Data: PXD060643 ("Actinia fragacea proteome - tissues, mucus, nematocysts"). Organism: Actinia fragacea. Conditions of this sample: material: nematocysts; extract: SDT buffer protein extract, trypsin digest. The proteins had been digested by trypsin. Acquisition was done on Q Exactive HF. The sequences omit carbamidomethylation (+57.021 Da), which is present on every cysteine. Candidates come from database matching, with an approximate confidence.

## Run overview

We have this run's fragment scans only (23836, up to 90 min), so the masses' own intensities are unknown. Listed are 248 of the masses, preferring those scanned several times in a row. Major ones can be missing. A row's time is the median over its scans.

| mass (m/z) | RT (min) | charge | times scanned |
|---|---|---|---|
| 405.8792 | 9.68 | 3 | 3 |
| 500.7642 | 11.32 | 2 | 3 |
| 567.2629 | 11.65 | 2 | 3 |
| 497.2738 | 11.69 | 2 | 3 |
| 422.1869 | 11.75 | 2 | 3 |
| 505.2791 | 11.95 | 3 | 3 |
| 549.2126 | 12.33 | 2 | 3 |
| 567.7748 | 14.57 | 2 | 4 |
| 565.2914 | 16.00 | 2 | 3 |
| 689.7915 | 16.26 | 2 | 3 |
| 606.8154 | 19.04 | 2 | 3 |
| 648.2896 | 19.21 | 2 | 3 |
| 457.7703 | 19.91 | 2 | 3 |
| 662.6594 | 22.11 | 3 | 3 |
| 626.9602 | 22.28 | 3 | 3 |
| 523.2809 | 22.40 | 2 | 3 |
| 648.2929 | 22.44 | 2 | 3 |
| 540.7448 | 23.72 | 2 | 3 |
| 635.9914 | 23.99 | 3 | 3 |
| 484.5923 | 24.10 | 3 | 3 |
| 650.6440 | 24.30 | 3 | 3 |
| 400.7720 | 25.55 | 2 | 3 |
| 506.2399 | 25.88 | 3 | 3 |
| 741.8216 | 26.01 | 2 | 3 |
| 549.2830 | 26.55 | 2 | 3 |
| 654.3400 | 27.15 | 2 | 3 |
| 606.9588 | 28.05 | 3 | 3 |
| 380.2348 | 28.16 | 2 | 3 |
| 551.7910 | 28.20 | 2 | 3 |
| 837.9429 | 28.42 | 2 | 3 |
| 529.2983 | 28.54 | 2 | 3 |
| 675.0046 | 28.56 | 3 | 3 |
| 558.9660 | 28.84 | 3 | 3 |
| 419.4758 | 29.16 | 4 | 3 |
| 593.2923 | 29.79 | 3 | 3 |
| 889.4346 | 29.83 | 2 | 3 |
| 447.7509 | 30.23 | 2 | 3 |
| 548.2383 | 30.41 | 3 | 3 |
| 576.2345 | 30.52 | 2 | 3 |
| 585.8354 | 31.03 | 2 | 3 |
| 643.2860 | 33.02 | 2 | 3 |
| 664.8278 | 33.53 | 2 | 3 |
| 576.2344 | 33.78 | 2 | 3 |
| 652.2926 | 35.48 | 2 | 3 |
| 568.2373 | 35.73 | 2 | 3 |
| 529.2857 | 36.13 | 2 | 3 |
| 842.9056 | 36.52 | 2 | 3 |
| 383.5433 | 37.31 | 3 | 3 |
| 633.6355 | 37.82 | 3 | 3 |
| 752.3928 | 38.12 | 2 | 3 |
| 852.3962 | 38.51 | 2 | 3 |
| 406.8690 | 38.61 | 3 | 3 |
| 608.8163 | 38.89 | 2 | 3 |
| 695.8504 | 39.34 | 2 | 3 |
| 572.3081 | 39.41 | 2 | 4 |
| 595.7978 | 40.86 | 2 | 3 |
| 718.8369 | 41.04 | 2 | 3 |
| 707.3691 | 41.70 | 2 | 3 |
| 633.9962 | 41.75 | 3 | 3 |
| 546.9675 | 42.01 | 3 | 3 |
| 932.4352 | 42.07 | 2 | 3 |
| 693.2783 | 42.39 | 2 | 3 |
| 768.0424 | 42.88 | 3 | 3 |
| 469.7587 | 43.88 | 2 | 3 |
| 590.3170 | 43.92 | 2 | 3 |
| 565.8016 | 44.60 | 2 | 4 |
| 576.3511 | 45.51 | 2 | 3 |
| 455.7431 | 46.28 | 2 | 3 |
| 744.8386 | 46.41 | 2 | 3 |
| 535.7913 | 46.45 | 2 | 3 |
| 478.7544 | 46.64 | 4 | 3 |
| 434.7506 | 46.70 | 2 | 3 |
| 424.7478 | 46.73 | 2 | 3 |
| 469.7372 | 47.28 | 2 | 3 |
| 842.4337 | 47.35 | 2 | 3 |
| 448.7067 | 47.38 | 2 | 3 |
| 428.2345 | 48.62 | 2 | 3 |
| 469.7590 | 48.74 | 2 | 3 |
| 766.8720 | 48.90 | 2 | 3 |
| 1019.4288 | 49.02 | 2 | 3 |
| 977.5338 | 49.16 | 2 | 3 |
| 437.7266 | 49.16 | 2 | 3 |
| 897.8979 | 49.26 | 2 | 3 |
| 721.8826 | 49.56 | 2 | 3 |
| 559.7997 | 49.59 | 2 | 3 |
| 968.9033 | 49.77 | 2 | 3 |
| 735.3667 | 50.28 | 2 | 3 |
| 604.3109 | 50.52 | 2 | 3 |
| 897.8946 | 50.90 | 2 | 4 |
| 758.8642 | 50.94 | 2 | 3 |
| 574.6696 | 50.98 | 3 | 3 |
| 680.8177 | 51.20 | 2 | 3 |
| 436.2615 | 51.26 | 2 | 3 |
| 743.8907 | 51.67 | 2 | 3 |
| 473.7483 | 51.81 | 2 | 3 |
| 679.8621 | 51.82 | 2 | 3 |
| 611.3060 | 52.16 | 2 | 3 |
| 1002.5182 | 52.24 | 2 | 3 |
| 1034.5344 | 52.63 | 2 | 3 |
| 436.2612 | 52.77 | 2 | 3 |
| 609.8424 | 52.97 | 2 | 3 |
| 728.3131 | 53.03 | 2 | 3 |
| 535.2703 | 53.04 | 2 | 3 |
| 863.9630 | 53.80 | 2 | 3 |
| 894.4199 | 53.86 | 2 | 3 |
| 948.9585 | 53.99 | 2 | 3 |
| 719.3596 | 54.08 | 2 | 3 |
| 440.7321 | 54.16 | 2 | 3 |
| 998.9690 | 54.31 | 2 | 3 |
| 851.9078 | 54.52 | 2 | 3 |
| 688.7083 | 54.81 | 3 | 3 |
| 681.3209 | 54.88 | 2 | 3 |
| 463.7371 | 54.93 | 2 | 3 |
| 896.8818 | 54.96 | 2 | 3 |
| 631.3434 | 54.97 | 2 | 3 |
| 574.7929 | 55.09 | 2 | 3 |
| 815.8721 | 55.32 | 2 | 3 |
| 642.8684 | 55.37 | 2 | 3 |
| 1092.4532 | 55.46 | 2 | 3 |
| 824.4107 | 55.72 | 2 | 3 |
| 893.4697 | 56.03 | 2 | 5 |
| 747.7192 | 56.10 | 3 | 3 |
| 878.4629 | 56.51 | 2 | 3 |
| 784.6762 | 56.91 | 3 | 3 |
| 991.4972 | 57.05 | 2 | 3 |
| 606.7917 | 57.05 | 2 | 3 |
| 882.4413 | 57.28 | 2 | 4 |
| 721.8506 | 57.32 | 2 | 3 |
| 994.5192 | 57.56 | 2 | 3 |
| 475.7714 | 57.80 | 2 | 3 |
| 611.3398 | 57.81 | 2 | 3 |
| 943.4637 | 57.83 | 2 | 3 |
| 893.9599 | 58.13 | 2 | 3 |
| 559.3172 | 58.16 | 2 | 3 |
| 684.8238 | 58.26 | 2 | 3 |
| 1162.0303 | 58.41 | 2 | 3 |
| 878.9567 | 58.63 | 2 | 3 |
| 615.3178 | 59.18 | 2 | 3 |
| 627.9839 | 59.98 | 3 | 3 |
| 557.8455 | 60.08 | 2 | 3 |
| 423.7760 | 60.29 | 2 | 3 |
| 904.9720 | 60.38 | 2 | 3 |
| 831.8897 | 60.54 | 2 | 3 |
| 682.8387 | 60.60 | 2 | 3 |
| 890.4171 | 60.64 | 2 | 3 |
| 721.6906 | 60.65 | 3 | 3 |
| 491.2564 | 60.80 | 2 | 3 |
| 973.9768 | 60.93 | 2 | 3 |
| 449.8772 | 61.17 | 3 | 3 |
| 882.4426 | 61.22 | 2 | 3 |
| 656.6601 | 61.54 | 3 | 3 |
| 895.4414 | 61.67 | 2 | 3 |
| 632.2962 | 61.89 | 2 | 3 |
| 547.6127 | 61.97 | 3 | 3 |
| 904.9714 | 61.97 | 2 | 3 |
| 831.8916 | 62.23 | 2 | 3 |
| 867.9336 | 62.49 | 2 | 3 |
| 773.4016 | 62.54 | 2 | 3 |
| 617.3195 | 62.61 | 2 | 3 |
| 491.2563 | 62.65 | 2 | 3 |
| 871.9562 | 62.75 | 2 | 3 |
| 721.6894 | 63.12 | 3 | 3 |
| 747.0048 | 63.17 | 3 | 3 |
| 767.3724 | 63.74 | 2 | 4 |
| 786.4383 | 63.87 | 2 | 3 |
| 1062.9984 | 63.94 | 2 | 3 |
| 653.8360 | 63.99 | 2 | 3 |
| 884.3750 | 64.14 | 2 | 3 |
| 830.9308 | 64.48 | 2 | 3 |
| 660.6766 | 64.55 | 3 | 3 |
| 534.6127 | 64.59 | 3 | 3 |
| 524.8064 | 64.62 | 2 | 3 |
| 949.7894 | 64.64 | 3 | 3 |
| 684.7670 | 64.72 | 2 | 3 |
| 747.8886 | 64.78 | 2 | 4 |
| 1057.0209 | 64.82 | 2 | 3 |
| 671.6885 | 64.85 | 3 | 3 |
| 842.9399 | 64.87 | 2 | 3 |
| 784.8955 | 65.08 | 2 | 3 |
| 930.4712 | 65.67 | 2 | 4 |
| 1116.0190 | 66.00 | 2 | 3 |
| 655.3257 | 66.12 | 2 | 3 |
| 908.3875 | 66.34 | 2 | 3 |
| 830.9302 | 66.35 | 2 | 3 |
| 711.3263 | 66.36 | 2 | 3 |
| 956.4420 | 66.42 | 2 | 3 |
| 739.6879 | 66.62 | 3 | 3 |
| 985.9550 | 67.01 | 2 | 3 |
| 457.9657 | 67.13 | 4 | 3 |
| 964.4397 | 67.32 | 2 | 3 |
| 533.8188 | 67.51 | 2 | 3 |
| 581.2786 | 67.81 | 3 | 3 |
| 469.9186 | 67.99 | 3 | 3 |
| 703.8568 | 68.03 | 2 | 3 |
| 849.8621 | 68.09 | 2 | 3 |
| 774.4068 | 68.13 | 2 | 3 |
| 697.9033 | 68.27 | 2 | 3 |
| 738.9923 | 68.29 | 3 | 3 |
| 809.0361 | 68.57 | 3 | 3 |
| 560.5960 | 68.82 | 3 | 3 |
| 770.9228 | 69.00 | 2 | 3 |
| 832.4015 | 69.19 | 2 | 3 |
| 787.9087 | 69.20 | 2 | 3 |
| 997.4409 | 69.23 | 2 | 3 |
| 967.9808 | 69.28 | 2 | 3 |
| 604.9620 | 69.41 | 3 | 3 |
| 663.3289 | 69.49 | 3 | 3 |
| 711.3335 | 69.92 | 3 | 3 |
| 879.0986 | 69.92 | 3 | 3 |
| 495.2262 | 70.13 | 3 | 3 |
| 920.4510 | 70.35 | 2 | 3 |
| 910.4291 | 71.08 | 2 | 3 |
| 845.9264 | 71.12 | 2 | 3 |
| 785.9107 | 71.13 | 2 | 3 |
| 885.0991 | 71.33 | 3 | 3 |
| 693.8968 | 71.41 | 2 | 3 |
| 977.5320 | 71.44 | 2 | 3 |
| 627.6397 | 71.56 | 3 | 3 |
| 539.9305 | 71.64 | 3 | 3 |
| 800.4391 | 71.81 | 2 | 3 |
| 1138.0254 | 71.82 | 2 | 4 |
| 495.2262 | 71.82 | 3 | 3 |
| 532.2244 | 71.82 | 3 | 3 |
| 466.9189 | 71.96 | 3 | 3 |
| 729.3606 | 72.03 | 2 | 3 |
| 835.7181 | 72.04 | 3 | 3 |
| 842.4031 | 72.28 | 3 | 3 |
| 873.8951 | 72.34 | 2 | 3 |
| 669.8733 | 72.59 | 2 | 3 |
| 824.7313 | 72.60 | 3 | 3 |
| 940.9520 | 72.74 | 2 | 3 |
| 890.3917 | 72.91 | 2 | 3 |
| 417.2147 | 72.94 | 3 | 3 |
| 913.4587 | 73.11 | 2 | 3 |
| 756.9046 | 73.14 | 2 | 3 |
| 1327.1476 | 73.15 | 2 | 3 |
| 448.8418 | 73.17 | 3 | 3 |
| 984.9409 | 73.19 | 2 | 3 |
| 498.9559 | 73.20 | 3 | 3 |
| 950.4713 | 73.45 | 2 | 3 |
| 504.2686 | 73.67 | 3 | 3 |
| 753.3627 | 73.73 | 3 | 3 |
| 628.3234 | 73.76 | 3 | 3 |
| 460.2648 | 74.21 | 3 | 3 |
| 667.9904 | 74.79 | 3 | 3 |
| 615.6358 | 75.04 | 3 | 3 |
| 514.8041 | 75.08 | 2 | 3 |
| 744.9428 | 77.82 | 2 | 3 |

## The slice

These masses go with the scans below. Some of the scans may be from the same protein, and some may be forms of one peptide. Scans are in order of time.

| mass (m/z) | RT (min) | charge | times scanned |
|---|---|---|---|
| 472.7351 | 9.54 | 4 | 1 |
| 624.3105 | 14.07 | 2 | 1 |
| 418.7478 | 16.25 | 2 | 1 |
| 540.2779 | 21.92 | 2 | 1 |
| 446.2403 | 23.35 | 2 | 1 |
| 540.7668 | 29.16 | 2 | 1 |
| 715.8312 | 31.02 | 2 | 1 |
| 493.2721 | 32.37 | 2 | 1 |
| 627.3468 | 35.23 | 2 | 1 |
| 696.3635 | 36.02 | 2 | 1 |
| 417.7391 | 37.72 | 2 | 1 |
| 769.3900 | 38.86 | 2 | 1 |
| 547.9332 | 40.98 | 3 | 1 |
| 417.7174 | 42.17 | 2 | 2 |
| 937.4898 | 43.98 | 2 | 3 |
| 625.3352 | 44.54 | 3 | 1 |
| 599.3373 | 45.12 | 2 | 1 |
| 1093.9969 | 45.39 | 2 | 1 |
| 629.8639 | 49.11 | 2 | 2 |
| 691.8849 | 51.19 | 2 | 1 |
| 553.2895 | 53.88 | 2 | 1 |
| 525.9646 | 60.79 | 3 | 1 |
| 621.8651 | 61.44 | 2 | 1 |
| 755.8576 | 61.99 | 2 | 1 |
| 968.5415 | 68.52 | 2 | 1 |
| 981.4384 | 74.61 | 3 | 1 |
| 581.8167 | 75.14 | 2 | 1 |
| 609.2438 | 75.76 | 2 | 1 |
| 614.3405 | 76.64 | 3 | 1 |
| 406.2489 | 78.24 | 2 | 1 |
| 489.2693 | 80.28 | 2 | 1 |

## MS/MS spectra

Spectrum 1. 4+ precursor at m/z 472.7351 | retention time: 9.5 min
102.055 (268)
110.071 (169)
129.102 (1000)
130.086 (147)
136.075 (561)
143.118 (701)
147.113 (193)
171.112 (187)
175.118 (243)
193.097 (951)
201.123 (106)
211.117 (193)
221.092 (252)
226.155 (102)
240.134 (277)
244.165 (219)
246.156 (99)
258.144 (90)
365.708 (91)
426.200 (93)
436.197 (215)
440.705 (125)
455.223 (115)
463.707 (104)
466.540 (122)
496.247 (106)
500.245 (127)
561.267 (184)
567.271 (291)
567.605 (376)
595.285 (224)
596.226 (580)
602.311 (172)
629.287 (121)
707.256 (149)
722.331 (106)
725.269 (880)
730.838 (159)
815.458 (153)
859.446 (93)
Best match: AVEKEDEEVEKDDKPK (confidence 90%)
Source protein: Pollen-specific leucine-rich repeat extensin-like protein 3 (LOC116296508, A0A6P8I5X6, Actinia tenebrosa)
Identified fragments: {"imm(E)": 102.06, "y1-H2O": 129.10, "y1-NH3": 130.09, "a2": 143.12, "y1": 147.11, "b2": 171.11, "y2-H2O": 226.16, "y2": 244.17, "y6++": 365.71, "y5": 602.31, "y12-NH3++": 722.33, "y12++": 730.84, "y7": 859.45}

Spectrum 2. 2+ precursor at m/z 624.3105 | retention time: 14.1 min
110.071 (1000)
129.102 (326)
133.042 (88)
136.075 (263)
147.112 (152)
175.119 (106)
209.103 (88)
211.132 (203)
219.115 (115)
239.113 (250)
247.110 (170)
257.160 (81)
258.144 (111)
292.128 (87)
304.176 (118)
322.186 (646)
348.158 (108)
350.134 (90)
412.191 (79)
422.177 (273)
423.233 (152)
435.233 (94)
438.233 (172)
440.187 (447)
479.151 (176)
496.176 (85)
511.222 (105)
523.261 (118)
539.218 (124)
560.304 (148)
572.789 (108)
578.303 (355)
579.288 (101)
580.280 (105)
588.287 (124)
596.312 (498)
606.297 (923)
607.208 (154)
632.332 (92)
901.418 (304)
Best match: none found

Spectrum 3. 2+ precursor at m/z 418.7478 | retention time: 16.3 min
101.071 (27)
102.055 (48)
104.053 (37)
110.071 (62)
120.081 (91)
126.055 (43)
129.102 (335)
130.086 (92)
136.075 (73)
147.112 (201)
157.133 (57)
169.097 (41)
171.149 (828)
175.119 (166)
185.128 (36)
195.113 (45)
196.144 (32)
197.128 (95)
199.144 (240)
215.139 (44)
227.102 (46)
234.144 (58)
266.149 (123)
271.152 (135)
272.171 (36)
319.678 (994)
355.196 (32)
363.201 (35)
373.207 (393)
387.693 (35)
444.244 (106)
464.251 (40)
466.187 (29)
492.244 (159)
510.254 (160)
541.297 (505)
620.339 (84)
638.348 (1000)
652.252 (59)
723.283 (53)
Best match: VVPPAPEK (confidence 99%)
Source protein: Sorting nexin-2 (LOC116297462, A0A6P8IA27, Actinia tenebrosa)
Identified fragments: {"imm(E)": 102.06, "y1-H2O": 129.10, "y1-NH3": 130.09, "y1": 147.11, "int PA": 169.10, "a2": 171.15, "int PP": 195.11, "int VP": 197.13, "b2": 199.14, "int PE": 227.10, "int PPA": 266.15, "y5++": 271.15, "y6++": 319.68, "y3-H2O": 355.20, "int PPAP": 363.20, "y3": 373.21, "y4": 444.24, "int PPAPE": 492.24, "y5": 541.30, "y6-H2O": 620.34, "y6": 638.35}

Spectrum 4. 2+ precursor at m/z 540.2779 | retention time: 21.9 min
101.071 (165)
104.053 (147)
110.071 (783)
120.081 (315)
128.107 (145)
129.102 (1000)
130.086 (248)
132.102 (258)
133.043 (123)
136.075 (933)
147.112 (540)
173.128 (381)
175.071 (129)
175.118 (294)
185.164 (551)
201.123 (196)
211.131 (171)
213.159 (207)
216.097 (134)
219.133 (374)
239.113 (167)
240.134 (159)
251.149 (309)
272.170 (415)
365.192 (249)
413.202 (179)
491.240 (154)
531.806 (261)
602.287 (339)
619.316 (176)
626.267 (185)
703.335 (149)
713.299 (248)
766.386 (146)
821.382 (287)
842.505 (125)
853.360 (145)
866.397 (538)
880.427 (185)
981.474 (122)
Best match: no peptide assigned

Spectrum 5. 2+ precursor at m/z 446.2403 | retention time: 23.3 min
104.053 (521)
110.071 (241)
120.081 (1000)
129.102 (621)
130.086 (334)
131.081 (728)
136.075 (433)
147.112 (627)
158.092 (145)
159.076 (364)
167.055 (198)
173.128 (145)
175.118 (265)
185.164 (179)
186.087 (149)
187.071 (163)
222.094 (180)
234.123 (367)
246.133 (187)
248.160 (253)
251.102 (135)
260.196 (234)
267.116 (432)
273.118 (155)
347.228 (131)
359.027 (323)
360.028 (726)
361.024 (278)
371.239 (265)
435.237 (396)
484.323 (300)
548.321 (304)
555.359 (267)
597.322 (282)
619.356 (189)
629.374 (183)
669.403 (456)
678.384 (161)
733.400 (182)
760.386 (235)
Best match: SANALLM(ox)R (confidence 99%)
Source protein: Large ribosomal subunit protein eL24 (LOC116303605, A0A6P8IQ63, Actinia tenebrosa)
Identified fragments: {"imm(M)": 104.05, "a2": 131.08, "y1-NH3": 158.09, "b2": 159.08, "y1": 175.12, "b3": 273.12, "y3-CH4SO": 371.24, "y3": 435.24, "y4-CH4SO": 484.32, "y4": 548.32, "y5-CH4SO": 555.36, "y5": 619.36, "y6-CH4SO": 669.40, "y6": 733.40}

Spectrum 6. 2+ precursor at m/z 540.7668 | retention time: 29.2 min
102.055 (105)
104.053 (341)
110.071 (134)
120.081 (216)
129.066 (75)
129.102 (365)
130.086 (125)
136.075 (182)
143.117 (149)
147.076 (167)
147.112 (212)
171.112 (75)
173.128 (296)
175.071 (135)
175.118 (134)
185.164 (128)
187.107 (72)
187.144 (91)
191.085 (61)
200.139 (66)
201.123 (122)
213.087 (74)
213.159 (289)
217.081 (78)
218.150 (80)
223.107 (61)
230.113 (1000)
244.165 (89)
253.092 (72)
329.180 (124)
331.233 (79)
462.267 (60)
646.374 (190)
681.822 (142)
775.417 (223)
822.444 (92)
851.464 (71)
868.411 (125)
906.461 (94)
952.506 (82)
Best match: SSMESEVLAK (confidence 99%)
Source protein: peptidylprolyl isomerase (LOC116308236, A0A6P8J4C0, Actinia tenebrosa)
Identified fragments: {"imm(E)": 102.06, "imm(M)": 104.05, "y1-H2O": 129.10, "y1-NH3": 130.09, "a2": 147.08, "y1": 147.11, "b2": 175.07, "y2-H2O": 200.14, "y2-NH3": 201.12, "y2": 218.15, "y3": 331.23, "y6": 646.37, "y7": 775.42, "y8": 906.46}

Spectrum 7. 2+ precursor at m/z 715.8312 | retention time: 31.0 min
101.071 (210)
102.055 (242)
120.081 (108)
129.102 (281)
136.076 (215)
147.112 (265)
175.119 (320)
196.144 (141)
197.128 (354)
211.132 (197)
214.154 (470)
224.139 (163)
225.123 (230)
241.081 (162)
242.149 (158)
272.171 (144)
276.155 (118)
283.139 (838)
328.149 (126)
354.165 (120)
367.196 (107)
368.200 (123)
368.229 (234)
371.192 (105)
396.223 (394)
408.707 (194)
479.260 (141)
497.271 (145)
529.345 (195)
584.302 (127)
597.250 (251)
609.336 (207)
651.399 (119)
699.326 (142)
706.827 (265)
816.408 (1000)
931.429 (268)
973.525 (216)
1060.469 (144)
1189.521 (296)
Best match: QLEEDPENSLEK (confidence 90%)
Source protein: Uncharacterized protein LOC116291411 (LOC116291411, A0A6P8HFA3, Actinia tenebrosa)
Identified fragments: {"a1": 101.07, "imm(E)": 102.06, "y1-H2O": 129.10, "y1": 147.11, "a2": 214.15, "b2-H2O": 224.14, "b2-NH3": 225.12, "b2": 242.15, "y2": 276.16, "b3-NH3": 354.17, "b3": 371.19, "y7++": 408.71, "b5-H2O": 597.25, "prec-H2O++": 706.83, "y7": 816.41, "y8": 931.43, "y9": 1060.47, "y10": 1189.52}

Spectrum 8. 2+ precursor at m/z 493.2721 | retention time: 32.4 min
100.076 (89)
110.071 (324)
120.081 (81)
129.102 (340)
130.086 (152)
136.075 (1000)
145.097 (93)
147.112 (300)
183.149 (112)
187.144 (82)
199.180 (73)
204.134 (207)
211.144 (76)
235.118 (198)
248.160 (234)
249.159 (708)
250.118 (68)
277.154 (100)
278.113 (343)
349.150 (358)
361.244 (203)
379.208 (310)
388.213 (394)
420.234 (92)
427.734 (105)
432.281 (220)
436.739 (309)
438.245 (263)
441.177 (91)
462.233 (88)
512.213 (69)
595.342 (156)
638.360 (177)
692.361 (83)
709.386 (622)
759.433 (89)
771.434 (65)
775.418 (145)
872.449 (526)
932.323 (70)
Best match: IYNYALTK (confidence 99%)
Source protein: Uncharacterized protein LOC116289442 (LOC116289442, A0A6P8H761, Actinia tenebrosa)
Identified fragments: {"y1-H2O": 129.10, "y1-NH3": 130.09, "imm(Y)": 136.08, "y1": 147.11, "y2": 248.16, "a2": 249.16, "int YN-CO": 250.12, "b2": 277.15, "int YN": 278.11, "int NYA": 349.15, "y3": 361.24, "y4": 432.28, "int YNY": 441.18, "int NYAL": 462.23, "int YNYA": 512.21, "y5": 595.34, "y6-NH3": 692.36, "y6": 709.39, "y7": 872.45}

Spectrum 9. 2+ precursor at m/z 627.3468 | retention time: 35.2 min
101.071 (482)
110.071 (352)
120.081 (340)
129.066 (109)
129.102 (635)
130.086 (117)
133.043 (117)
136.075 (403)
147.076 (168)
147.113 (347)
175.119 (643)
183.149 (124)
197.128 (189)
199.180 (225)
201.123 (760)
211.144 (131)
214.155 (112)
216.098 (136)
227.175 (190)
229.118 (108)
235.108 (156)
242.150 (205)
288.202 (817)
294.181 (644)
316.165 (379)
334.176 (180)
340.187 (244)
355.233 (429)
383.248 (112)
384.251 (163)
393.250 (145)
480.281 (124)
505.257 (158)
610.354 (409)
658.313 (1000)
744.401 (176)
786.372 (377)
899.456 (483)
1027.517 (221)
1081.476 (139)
Best match: LLQIQPEQER (confidence 99%)
Source protein: Uncharacterized protein LOC116299258 (LOC116299258, A0A6P8I6Z9, Actinia tenebrosa)
Identified fragments: {"imm(Q)": 101.07, "y1": 175.12, "a2": 199.18, "b2": 227.18, "b3": 355.23, "y8-H2O++": 505.26, "y5": 658.31, "y6": 786.37, "y7": 899.46, "y8": 1027.52}

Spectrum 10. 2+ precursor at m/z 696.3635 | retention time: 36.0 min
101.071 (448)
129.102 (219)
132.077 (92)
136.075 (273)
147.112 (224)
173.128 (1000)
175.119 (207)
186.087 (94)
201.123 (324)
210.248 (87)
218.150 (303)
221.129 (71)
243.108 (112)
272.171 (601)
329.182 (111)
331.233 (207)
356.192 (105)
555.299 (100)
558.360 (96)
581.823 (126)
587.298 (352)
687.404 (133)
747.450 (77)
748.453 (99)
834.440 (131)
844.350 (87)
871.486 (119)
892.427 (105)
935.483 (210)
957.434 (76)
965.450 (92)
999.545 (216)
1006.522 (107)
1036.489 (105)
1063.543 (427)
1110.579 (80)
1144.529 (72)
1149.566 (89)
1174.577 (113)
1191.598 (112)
Best match: SIQGATM(ox)ENILAK (confidence 99%)
Source protein: Large ribosomal subunit protein eL24 (LOC116303605, A0A6P8IQ63, Actinia tenebrosa)
Identified fragments: {"imm(Q)": 101.07, "y1-H2O": 129.10, "y1": 147.11, "a2": 173.13, "int QG": 186.09, "b2": 201.12, "y2": 218.15, "b3": 329.18, "y3": 331.23, "y5": 558.36, "y11-H2O++": 587.30, "y6": 687.40, "y7": 834.44, "y8-CH4SO": 871.49, "y8": 935.48, "y10-CH4SO": 999.55, "y9": 1006.52, "y10": 1063.54, "b11-CH4SO": 1110.58, "b11": 1174.58, "y11": 1191.60}

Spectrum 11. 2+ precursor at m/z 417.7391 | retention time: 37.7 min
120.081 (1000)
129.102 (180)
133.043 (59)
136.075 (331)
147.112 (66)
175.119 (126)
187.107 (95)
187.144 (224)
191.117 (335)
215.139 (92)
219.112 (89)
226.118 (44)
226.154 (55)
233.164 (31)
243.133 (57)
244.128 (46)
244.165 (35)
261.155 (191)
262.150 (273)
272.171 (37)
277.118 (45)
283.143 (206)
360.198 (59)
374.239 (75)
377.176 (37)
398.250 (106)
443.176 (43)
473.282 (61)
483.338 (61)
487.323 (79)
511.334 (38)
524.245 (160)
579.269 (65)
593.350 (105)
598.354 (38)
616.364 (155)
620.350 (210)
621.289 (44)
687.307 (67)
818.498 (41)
Best match: AFELINK (confidence 99%)
Source protein: Uncharacterized protein LOC116304699 (LOC116304699, A0A6P8IW58, Actinia tenebrosa)
Identified fragments: {"imm(F)": 120.08, "y1-H2O": 129.10, "y1": 147.11, "a2": 191.12, "int EL-CO": 215.14, "b2": 219.11, "int EL": 243.13, "y2-NH3": 244.13, "y4++": 244.17, "y2": 261.16, "int FE": 277.12, "y3": 374.24, "y4": 487.32, "y5-H2O": 598.35, "y5": 616.36}

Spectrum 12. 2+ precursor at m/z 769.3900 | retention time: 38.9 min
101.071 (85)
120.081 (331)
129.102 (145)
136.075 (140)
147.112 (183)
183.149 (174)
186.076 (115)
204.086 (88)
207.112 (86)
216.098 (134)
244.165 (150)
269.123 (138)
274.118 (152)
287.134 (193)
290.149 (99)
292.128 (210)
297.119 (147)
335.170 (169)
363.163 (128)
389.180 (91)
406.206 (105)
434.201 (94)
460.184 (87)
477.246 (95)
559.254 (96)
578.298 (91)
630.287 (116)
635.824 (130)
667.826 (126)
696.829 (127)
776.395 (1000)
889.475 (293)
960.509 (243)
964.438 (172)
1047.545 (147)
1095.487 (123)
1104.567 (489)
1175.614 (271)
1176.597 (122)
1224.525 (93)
Best match: FSGAAGSALPTTCVAK (confidence 99%)
Source protein: Neurogenic locus notch homolog protein 1-like isoform X1 (LOC116290411, A0A6P8HKS6, Actinia tenebrosa)
Identified fragments: {"imm(F)": 120.08, "y1-H2O": 129.10, "y1": 147.11, "a2": 207.11, "int SGA": 216.10, "b3-H2O": 274.12, "int SGAA": 287.13, "b3": 292.13, "a4": 335.17, "b4": 363.16, "a5": 406.21, "b5": 434.20, "int PTTC": 460.18, "y4": 477.25, "int PTTCV": 559.25, "y5": 578.30, "int PTTCVA": 630.29, "y7": 776.40, "y8": 889.48, "y9": 960.51, "y10": 1047.55, "y11": 1104.57, "y12": 1175.61}

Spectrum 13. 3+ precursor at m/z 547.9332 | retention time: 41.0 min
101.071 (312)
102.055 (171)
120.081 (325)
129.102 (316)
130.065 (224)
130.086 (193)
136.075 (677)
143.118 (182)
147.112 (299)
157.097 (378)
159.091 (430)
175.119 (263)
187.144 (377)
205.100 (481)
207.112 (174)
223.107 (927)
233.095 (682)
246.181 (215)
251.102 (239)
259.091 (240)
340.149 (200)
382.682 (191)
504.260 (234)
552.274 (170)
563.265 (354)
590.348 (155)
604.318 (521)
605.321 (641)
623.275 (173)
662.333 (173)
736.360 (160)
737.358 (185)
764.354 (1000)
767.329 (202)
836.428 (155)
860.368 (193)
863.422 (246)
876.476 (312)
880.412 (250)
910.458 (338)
Best match: SYSNWQSAQQTLTK (confidence 90%)
Source protein: Sorting nexin-2 (LOC116297462, A0A6P8IA27, Actinia tenebrosa)
Identified fragments: {"imm(Q)": 101.07, "y1-H2O": 129.10, "y1-NH3": 130.09, "imm(Y)": 136.08, "y1": 147.11, "imm(W)": 159.09, "a2": 223.11, "b2-H2O": 233.10, "b2": 251.10, "y5": 590.35, "y8": 876.48}

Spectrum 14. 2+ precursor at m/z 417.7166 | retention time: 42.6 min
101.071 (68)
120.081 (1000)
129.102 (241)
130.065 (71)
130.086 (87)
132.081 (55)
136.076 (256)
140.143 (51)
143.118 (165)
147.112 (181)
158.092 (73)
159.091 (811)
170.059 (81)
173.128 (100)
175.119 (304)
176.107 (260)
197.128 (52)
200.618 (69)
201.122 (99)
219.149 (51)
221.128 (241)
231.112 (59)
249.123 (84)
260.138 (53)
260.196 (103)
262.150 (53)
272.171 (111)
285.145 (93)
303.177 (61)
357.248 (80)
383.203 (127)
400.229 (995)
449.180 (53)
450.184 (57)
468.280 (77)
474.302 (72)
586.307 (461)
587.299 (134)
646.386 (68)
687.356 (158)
Best match: FTWPGAR (confidence 99%)
Source protein: DnaJ homolog subfamily B member 11-like (LOC116302003, A0A6P8IKS8, Actinia tenebrosa)
Identified fragments: {"imm(F)": 120.08, "y1-NH3": 158.09, "imm(W)": 159.09, "y1": 175.12, "y4++": 200.62, "a2": 221.13, "b2-H2O": 231.11, "b2": 249.12, "y5-NH3++": 285.15, "y3": 303.18, "y4-NH3": 383.20, "y4": 400.23, "y5": 586.31, "y6": 687.36}

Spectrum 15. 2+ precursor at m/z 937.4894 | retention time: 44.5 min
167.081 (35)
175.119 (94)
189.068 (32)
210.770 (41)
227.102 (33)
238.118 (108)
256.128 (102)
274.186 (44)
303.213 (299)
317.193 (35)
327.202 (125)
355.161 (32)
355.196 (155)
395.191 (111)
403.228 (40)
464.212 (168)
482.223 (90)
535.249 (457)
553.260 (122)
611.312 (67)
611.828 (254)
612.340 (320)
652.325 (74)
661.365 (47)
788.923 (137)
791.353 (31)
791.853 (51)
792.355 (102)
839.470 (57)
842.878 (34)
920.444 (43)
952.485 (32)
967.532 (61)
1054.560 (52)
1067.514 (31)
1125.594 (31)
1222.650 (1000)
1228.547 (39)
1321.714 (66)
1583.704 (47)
Best match: (pyro)-QSVPSAVPASGAGGLPPDKR (confidence 99%)
Source protein: Uncharacterized protein LOC116289442 (LOC116289442, A0A6P8H761, Actinia tenebrosa)
Identified fragments: {"y1": 175.12, "int PSA-H2O": 238.12, "int PSA": 256.13, "y2": 303.21, "int VPSA": 355.20, "b4": 395.19, "b5-H2O": 464.21, "b5": 482.22, "b6-H2O": 535.25, "b6": 553.26, "y13++": 611.83, "y5": 612.34, "b7": 652.33, "y14++": 661.37, "y17++": 788.92, "y8": 839.47, "y10": 967.53, "y11": 1054.56, "y12": 1125.59, "y13": 1222.65, "y14": 1321.71}

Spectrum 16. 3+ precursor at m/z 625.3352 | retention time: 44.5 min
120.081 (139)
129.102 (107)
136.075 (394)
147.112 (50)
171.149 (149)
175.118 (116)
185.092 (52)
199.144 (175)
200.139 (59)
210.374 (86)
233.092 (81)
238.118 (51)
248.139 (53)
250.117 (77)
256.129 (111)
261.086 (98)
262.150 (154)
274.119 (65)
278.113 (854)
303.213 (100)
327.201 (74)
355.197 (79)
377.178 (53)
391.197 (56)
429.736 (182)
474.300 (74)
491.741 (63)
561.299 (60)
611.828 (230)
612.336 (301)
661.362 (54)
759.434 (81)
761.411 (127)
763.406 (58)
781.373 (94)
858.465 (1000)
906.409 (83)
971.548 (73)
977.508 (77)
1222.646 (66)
Same neutral mass as scan 15, in a different charge state and at about the same time. Recurring here: that scan's y1, y2, y13, y13++ and y14++.
Best match: (pyro)-QSVPSAVPASGAGGLPPDKR (confidence 90%)
Source protein: Uncharacterized protein LOC116289442 (LOC116289442, A0A6P8H761, Actinia tenebrosa)
Identified fragments: {"y1": 175.12, "y2": 303.21, "b4-H2O": 377.18, "y13++": 611.83, "y14++": 661.36, "y13": 1222.65}

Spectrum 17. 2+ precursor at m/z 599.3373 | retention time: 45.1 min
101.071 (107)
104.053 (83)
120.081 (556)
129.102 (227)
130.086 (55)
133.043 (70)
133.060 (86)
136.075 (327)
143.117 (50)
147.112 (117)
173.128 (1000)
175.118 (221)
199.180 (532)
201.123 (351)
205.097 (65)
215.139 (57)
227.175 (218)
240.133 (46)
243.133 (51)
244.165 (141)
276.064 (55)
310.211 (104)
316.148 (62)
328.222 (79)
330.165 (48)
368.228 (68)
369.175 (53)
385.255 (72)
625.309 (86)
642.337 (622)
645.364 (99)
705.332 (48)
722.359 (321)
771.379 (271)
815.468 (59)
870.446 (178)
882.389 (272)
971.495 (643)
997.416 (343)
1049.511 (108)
Best match: LITVEPCPIR (confidence 99%)
Source protein: Cytosolic 5'-nucleotidase 1A-like (LOC116304146, A0A6P8IRS7, Actinia tenebrosa)
Identified fragments: {"imm(C(cam))": 133.04, "y1": 175.12, "a2": 199.18, "b2": 227.18, "b3-H2O": 310.21, "b3": 328.22, "int TVE": 330.17, "y3-NH3": 368.23, "y3": 385.26, "y5-NH3": 625.31, "y5": 642.34, "y6": 771.38, "y7": 870.45, "y8": 971.50}

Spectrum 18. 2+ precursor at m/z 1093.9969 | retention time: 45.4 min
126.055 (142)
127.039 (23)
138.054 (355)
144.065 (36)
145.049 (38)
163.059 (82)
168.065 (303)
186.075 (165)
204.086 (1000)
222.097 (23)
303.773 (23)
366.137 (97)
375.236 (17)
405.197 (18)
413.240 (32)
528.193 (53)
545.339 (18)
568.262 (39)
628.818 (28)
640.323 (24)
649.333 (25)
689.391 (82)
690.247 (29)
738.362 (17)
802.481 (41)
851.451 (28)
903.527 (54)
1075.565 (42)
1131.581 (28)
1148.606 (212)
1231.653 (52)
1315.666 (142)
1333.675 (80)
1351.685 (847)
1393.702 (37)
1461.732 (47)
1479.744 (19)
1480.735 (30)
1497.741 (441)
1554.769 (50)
Best match: N(HexNAc2Hex3Fuc1)MTIGSGLLSR (confidence 90%)
Source protein: Uncharacterized protein LOC116289442 (LOC116289442, A0A6P8H761, Actinia tenebrosa)
Identified fragments: {"HexNAc fragment": 138.05, "HexNAc fragment": 144.07, "HexNAc-2H2O": 168.07, "HexNAc-H2O": 186.08, "HexNAc": 204.09, "HexHexNAc": 366.14, "y3": 375.24, "Hex2HexNAc": 528.19, "y5": 545.34, "y7": 689.39, "y8": 802.48, "y9": 903.53, "Y0": 1148.61, "Y1": 1351.69, "Y1+Fuc": 1497.74, "Y2": 1554.77}

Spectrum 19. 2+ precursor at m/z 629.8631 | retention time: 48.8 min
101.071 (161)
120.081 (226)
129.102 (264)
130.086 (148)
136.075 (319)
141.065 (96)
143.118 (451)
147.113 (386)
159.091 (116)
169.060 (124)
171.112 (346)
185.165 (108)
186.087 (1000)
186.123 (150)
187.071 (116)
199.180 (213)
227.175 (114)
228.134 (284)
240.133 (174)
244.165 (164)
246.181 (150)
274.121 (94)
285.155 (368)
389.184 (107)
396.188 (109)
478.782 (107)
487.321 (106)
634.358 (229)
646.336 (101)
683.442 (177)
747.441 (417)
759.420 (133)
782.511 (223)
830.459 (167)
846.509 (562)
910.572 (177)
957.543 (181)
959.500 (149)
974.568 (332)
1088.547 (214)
Best match: ANVQVLM(ox)QIVK (confidence 99%)
Source protein: Uncharacterized protein LOC116288380 (LOC116288380, A0A6P8H6A4, Actinia tenebrosa)
Identified fragments: {"imm(Q)": 101.07, "y1-H2O": 129.10, "y1-NH3": 130.09, "y1": 147.11, "b2-NH3": 169.06, "b2": 186.09, "int VQ": 228.13, "y2": 246.18, "b3": 285.16, "int LM(ox)Q": 389.18, "b4-NH3": 396.19, "y4": 487.32, "y5": 634.36, "y6-CH4SO": 683.44, "y6": 747.44, "y7-CH4SO": 782.51, "y7": 846.51, "y8-CH4SO": 910.57, "y8-NH3": 957.54, "y8": 974.57}

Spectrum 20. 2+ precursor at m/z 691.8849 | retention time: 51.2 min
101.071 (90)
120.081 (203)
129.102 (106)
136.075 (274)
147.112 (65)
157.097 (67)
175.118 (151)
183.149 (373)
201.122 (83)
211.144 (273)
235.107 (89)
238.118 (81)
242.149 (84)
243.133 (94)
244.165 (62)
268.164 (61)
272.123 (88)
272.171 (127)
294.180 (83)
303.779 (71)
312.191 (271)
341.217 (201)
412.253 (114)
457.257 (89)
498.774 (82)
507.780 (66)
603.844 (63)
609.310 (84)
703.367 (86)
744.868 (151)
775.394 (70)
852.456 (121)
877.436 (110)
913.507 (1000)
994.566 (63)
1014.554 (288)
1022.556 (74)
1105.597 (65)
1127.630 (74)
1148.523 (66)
Best match: GTPLTPISQIAER (confidence 90%)
Source protein: Uncharacterized protein LOC116296380 (LOC116296380, A0A6P8HY26, Actinia tenebrosa)
Identified fragments: {"imm(Q)": 101.07, "y1": 175.12, "b3-H2O": 238.12, "int TPL-H2O": 294.18, "int TPL": 312.19, "y8++": 457.26, "y9-H2O++": 498.77, "y9++": 507.78, "y11-H2O++": 603.84, "y6": 703.37, "y8": 913.51, "y9": 1014.55, "y10": 1127.63}

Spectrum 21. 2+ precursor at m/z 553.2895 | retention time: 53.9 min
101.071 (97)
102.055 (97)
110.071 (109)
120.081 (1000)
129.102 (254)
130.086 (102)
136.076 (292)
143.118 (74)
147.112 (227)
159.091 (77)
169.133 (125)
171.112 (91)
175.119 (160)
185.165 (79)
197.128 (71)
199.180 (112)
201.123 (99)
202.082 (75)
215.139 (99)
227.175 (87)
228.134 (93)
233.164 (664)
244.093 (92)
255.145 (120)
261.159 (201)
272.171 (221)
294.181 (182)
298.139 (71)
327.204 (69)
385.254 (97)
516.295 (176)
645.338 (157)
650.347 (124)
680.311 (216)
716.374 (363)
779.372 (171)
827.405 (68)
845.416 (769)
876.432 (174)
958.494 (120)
Best match: FLEAEMLPR (confidence 99%)
Source protein: Sorting nexin-2 (LOC116297462, A0A6P8IA27, Actinia tenebrosa)
Identified fragments: {"imm(E)": 102.06, "imm(F)": 120.08, "y1": 175.12, "a2": 233.16, "y2-NH3": 255.15, "b2": 261.16, "y2": 272.17, "y3": 385.25, "y4": 516.30, "y5": 645.34, "y6": 716.37, "y7-H2O": 827.41, "y7": 845.42, "y8": 958.49}

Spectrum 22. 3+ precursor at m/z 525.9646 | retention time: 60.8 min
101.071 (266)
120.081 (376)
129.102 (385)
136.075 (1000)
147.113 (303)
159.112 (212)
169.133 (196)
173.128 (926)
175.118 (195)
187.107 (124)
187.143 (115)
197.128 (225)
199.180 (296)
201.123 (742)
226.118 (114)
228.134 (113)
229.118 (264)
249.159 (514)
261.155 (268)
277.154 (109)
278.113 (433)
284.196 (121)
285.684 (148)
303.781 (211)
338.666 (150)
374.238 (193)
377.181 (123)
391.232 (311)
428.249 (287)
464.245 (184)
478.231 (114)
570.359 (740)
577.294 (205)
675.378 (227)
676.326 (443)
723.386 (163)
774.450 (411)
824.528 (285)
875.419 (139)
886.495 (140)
Best match: SLYNVLSTQPVLNK (confidence 99%)
Source protein: Acid ceramidase (LOC116286612, A0A6P8H9A2, Actinia tenebrosa)
Identified fragments: {"imm(Q)": 101.07, "y1-H2O": 129.10, "imm(Y)": 136.08, "y1": 147.11, "int PV-CO": 169.13, "a2": 173.13, "int PV": 197.13, "b2": 201.12, "int QP": 226.12, "int LN": 228.13, "int LY-CO": 249.16, "y2": 261.16, "int LY": 277.15, "int YN": 278.11, "y5++": 285.68, "y3": 374.24, "int YNV": 377.18, "y7-H2O++": 391.23, "b4": 478.23, "y5": 570.36, "b5": 577.29, "y8": 886.50}

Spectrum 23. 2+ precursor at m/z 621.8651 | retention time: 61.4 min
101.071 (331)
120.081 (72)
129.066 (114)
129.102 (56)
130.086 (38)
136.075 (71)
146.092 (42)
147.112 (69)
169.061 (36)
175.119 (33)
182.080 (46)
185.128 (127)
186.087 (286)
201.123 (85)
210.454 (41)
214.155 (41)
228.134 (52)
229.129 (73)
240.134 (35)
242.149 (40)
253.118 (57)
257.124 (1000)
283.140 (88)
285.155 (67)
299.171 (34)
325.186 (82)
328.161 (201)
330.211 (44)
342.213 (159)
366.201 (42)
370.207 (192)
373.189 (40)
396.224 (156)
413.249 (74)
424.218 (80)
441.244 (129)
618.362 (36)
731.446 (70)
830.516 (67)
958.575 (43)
Compared with scan 19, the neutral mass is about 16.00 Da lighter. Recurring here: scan 19's b2, b3 and y1. Shifted by that mass: scan 19's y5 to 618.36, y6 to 731.45, y7 to 830.52, y8 to 958.58.
Best match: ANVQVLMQIVK (confidence 99%)
Source protein: Uncharacterized protein LOC116288380 (LOC116288380, A0A6P8H6A4, Actinia tenebrosa)
Identified fragments: {"imm(Q)": 101.07, "y1-H2O": 129.10, "y1-NH3": 130.09, "y1": 147.11, "b2-NH3": 169.06, "b2": 186.09, "b3": 285.16, "y5": 618.36, "y6": 731.45, "y7": 830.52, "y8": 958.58}

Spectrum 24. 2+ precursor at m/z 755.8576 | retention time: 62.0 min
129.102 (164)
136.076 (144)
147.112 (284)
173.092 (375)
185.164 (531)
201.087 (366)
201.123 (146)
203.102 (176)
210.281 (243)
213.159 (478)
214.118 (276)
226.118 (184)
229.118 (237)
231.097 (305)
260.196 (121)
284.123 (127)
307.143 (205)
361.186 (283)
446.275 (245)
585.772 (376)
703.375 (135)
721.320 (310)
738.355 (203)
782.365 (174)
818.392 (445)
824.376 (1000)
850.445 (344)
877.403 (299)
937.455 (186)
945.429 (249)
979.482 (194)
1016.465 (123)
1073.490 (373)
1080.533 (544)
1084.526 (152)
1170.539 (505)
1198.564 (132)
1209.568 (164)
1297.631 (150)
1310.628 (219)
Best match: AETETEFQEWLK (confidence 99%)
Source protein: G protein-coupled receptor kinase (LOC116303328, A0A6P8IP99, Actinia tenebrosa)
Identified fragments: {"y1-H2O": 129.10, "y1": 147.11, "a2": 173.09, "b2": 201.09, "y2": 260.20, "b3-H2O": 284.12, "y3": 446.28, "y5": 703.38, "y6": 850.45, "y7": 979.48, "y8": 1080.53, "y9": 1209.57, "y10": 1310.63}
Probable co-eluting peptide: IDLPGAYSEDYIR/2 at m/z 756.37, with b2 229.12, y6 782.37, y7 945.43, y8 1016.47, y9 1073.49, y10 1170.54

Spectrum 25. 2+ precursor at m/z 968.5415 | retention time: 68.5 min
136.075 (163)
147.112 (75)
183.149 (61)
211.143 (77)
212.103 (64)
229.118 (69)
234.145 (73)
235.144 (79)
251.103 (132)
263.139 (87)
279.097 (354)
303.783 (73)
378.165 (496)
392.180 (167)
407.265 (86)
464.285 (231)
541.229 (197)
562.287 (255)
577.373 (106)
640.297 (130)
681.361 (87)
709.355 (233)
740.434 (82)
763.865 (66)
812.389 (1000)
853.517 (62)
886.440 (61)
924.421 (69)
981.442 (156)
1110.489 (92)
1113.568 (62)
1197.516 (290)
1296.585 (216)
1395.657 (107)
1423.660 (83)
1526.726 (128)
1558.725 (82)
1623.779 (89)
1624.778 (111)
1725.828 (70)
Best match: no reliable match

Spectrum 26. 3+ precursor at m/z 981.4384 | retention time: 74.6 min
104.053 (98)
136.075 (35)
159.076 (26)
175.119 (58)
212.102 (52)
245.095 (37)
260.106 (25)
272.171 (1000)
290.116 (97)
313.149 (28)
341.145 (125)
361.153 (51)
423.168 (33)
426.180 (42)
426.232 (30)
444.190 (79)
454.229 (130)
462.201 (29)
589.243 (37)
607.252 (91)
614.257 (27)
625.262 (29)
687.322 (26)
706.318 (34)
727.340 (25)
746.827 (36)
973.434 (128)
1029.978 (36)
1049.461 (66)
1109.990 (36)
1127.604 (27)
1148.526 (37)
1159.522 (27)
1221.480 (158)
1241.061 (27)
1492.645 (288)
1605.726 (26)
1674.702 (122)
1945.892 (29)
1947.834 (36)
Best match: SAMATYVCLPNELPCSVSSSTHYDPR (confidence 99%)
Source protein: Uncharacterized protein LOC116288380 (LOC116288380, A0A6P8H6A4, Actinia tenebrosa)
Identified fragments: {"imm(M)": 104.05, "imm(Y)": 136.08, "b2": 159.08, "y1": 175.12, "int PN": 212.10, "int VC": 260.11, "y2": 272.17, "b3": 290.12, "int PNE": 341.15, "b4": 361.15, "int YVC": 423.17, "b5-H2O": 444.19, "int LPNE": 454.23, "b5": 462.20, "b6-H2O": 607.25, "b6": 625.26, "y5": 687.32, "b7-H2O": 706.32, "y13++": 746.83, "y17++": 973.43, "y18++": 1029.98, "y9": 1049.46, "y19++": 1109.99, "y10": 1148.53, "y20++": 1159.52, "y21++": 1241.06, "y13": 1492.65, "y14": 1605.73}

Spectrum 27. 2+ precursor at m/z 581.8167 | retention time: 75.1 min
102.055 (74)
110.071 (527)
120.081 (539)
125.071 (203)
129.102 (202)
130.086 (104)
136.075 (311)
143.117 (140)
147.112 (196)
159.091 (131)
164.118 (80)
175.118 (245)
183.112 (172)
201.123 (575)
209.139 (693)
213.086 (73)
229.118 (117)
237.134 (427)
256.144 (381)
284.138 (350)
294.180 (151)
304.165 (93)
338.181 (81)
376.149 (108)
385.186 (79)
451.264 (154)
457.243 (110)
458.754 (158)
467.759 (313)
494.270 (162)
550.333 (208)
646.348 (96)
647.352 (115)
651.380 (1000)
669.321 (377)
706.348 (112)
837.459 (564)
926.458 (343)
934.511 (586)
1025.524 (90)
Best match: EVPWTVLYR (confidence 99%)
Source protein: Large ribosomal subunit protein eL24 (LOC116303605, A0A6P8IQ63, Actinia tenebrosa)
Identified fragments: {"a1": 102.06, "imm(Y)": 136.08, "imm(W)": 159.09, "y1": 175.12, "a2": 201.12, "b2": 229.12, "int PW-CO": 256.14, "int PW": 284.14, "y2": 338.18, "int PWT": 385.19, "y3": 451.26, "y7-H2O++": 458.75, "y7++": 467.76, "y4": 550.33, "y5": 651.38, "y6": 837.46, "y7": 934.51}
Probable co-eluting peptide: HVSGIPDYFK/2 at m/z 581.80, with y1 147.11, b2 237.13, y2 294.18, y3 457.24, b5 494.27, y5 669.32, b7 706.35, y8 926.46, y9 1025.52

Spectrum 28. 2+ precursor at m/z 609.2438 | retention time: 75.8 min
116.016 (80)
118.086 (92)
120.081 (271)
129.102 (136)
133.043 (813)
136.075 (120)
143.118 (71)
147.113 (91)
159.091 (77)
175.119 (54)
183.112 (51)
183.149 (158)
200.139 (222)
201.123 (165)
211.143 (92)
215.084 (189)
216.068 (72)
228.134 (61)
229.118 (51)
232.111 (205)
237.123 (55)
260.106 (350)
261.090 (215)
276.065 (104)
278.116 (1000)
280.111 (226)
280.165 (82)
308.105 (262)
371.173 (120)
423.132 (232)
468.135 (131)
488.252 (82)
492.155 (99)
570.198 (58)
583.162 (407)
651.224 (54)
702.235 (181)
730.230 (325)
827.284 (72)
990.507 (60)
Best match: CFCDFPICV (confidence 99%)
Source protein: Cysteine-rich motor neuron 1 protein-like (LOC116286641, A0A6P8GZY7, Actinia tenebrosa)
Identified fragments: {"y1": 118.09, "imm(F)": 120.08, "a1": 133.04, "int PI-CO": 183.15, "int PI": 211.14, "y2-H2O": 260.11, "int CD": 276.07, "y2": 278.12, "a2": 280.11, "b2": 308.11, "int PIC": 371.17, "int FCD": 423.13, "b3": 468.14, "y4": 488.25, "int FCDF": 570.20, "b4": 583.16, "a5": 702.24, "b5": 730.23, "b6": 827.28}

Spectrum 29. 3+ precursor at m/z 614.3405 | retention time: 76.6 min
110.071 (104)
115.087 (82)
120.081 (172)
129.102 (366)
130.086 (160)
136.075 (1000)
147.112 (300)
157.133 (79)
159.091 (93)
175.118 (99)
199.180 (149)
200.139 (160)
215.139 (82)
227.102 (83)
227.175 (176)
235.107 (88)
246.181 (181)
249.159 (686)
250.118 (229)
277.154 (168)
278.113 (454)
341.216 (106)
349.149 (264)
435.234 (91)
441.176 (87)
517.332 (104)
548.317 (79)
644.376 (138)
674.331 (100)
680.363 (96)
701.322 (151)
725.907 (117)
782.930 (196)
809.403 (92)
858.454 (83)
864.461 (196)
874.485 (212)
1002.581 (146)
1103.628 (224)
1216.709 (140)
Compared with scan 8, the neutral mass is about 855.47 Da heavier. Shared peaks include scan 8's b2 and y1. Moved by the same mass: that scan's y2 to 1103.63 (y10 here), y3 to 1216.71 (y11 here).
Best match: IYNYALTKDEISALVK (confidence 99%)
Source protein: Uncharacterized protein LOC116289442 (LOC116289442, A0A6P8H761, Actinia tenebrosa)
Identified fragments: {"y1-H2O": 129.10, "y1-NH3": 130.09, "imm(Y)": 136.08, "y1": 147.11, "int LT": 215.14, "int YA": 235.11, "y2": 246.18, "a2": 249.16, "int YN-CO": 250.12, "b2": 277.15, "int YN": 278.11, "int NYA": 349.15, "int YNY": 441.18, "y5": 517.33, "y12++": 644.38, "y13++": 725.91, "y14++": 782.93, "y15++": 864.46, "y8": 874.49, "y9": 1002.58, "y10": 1103.63, "y11": 1216.71}

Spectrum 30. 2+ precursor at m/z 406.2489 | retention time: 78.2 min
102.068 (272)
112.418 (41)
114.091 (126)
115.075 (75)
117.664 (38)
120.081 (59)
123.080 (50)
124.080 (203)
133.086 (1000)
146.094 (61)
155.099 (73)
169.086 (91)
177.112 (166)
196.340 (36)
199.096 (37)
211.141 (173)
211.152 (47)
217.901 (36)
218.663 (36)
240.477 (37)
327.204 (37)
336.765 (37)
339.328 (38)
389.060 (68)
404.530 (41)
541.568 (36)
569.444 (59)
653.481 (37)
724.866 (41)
Best match: none found

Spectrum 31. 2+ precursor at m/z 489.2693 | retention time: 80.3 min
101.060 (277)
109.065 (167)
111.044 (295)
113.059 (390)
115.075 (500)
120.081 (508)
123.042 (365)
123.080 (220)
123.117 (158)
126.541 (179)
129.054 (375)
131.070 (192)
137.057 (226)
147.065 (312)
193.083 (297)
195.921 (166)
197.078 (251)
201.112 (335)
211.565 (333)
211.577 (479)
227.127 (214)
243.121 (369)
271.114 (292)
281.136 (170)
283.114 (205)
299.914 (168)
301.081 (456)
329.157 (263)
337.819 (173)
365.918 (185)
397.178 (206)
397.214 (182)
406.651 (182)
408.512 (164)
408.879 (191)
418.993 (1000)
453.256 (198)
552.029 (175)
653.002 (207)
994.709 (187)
Best match: no peptide assigned

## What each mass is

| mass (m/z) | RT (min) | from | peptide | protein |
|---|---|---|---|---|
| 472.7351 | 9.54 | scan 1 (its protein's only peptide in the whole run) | AVEKEDEEVEKDDKPK | Pollen-specific leucine-rich repeat extensin-like protein 3 (A0A6P8I5X6) (rests on one peptide) |
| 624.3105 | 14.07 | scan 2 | no label | - |
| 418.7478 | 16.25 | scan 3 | VVPPAPEK | Sorting nexin-2 (A0A6P8IA27) |
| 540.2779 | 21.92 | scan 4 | no label | - |
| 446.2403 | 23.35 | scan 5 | SANALLM(ox)R | Large ribosomal subunit protein eL24 (A0A6P8IQ63) |
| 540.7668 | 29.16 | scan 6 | SSMESEVLAK | peptidylprolyl isomerase (A0A6P8J4C0) |
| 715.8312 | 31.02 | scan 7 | QLEEDPENSLEK | Uncharacterized protein LOC116291411 (A0A6P8HFA3) |
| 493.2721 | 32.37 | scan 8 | IYNYALTK | Uncharacterized protein LOC116289442 (A0A6P8H761) |
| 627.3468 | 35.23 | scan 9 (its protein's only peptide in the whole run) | LLQIQPEQER | Uncharacterized protein LOC116299258 (A0A6P8I6Z9) (rests on one peptide) |
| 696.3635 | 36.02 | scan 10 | SIQGATM(ox)ENILAK | Large ribosomal subunit protein eL24 (A0A6P8IQ63) |
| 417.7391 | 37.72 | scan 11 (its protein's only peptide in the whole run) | AFELINK | Uncharacterized protein LOC116304699 (A0A6P8IW58) (rests on one peptide) |
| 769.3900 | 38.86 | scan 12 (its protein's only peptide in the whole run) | FSGAAGSALPTTCVAK | Neurogenic locus notch homolog protein 1-like isoform X1 (A0A6P8HKS6) (rests on one peptide) |
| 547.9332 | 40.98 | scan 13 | SYSNWQSAQQTLTK | Sorting nexin-2 (A0A6P8IA27) |
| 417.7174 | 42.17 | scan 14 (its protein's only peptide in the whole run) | FTWPGAR | DnaJ homolog subfamily B member 11-like (A0A6P8IKS8) (rests on one peptide) |
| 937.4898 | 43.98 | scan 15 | (pyro)-QSVPSAVPASGAGGLPPDKR | Uncharacterized protein LOC116289442 (A0A6P8H761) |
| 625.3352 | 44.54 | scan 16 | (pyro)-QSVPSAVPASGAGGLPPDKR | Uncharacterized protein LOC116289442 (A0A6P8H761) |
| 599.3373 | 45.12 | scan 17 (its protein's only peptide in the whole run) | LITVEPCPIR | Cytosolic 5'-nucleotidase 1A-like (A0A6P8IRS7) (rests on one peptide) |
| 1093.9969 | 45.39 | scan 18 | N(HexNAc2Hex3Fuc1)MTIGSGLLSR | Uncharacterized protein LOC116289442 (A0A6P8H761) |
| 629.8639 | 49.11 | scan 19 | ANVQVLM(ox)QIVK | Uncharacterized protein LOC116288380 (A0A6P8H6A4) |
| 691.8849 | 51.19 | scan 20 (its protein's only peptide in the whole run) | GTPLTPISQIAER | Uncharacterized protein LOC116296380 (A0A6P8HY26) (rests on one peptide) |
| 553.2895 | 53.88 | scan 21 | FLEAEMLPR | Sorting nexin-2 (A0A6P8IA27) |
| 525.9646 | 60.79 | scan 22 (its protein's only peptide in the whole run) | SLYNVLSTQPVLNK | Acid ceramidase (A0A6P8H9A2) (rests on one peptide) |
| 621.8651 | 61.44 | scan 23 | ANVQVLMQIVK | Uncharacterized protein LOC116288380 (A0A6P8H6A4) |
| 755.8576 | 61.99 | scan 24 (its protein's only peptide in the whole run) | AETETEFQEWLK | G protein-coupled receptor kinase (A0A6P8IP99) (rests on one peptide) |
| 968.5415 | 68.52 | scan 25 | no label | - |
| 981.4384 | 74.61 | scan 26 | SAMATYVCLPNELPCSVSSSTHYDPR | Uncharacterized protein LOC116288380 (A0A6P8H6A4) |
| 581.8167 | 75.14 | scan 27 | EVPWTVLYR | Large ribosomal subunit protein eL24 (A0A6P8IQ63) |
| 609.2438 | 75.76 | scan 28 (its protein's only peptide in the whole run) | CFCDFPICV | Cysteine-rich motor neuron 1 protein-like (A0A6P8GZY7) (rests on one peptide) |
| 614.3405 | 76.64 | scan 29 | IYNYALTKDEISALVK | Uncharacterized protein LOC116289442 (A0A6P8H761) |
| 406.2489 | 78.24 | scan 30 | no label | - |
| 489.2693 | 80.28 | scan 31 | no label | - |

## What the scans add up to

- Scans 3, 13 and 21: 3 peptides of Sorting nexin-2 (LOC116297462, A0A6P8IA27, Actinia tenebrosa). These scans cover residues 178-185, 235-243 and 387-400 of its 493 residues.
- Scans 5, 10 and 27: 3 peptides of Large ribosomal subunit protein eL24 (LOC116303605, A0A6P8IQ63, Actinia tenebrosa). These scans cover residues 36-43, 48-56 and 81-93 of its 132 residues.
- Scans 8, 15, 16, 18 and 29: 4 peptides of Uncharacterized protein LOC116289442 (LOC116289442, A0A6P8H761, Actinia tenebrosa). These scans cover residues 22-41, 198-208 and 234-249 of its 320 residues.
- Scans 19, 23 and 26: 2 peptides of Uncharacterized protein LOC116288380 (LOC116288380, A0A6P8H6A4, Actinia tenebrosa). These scans cover residues 173-183 and 225-250 of its 295 residues.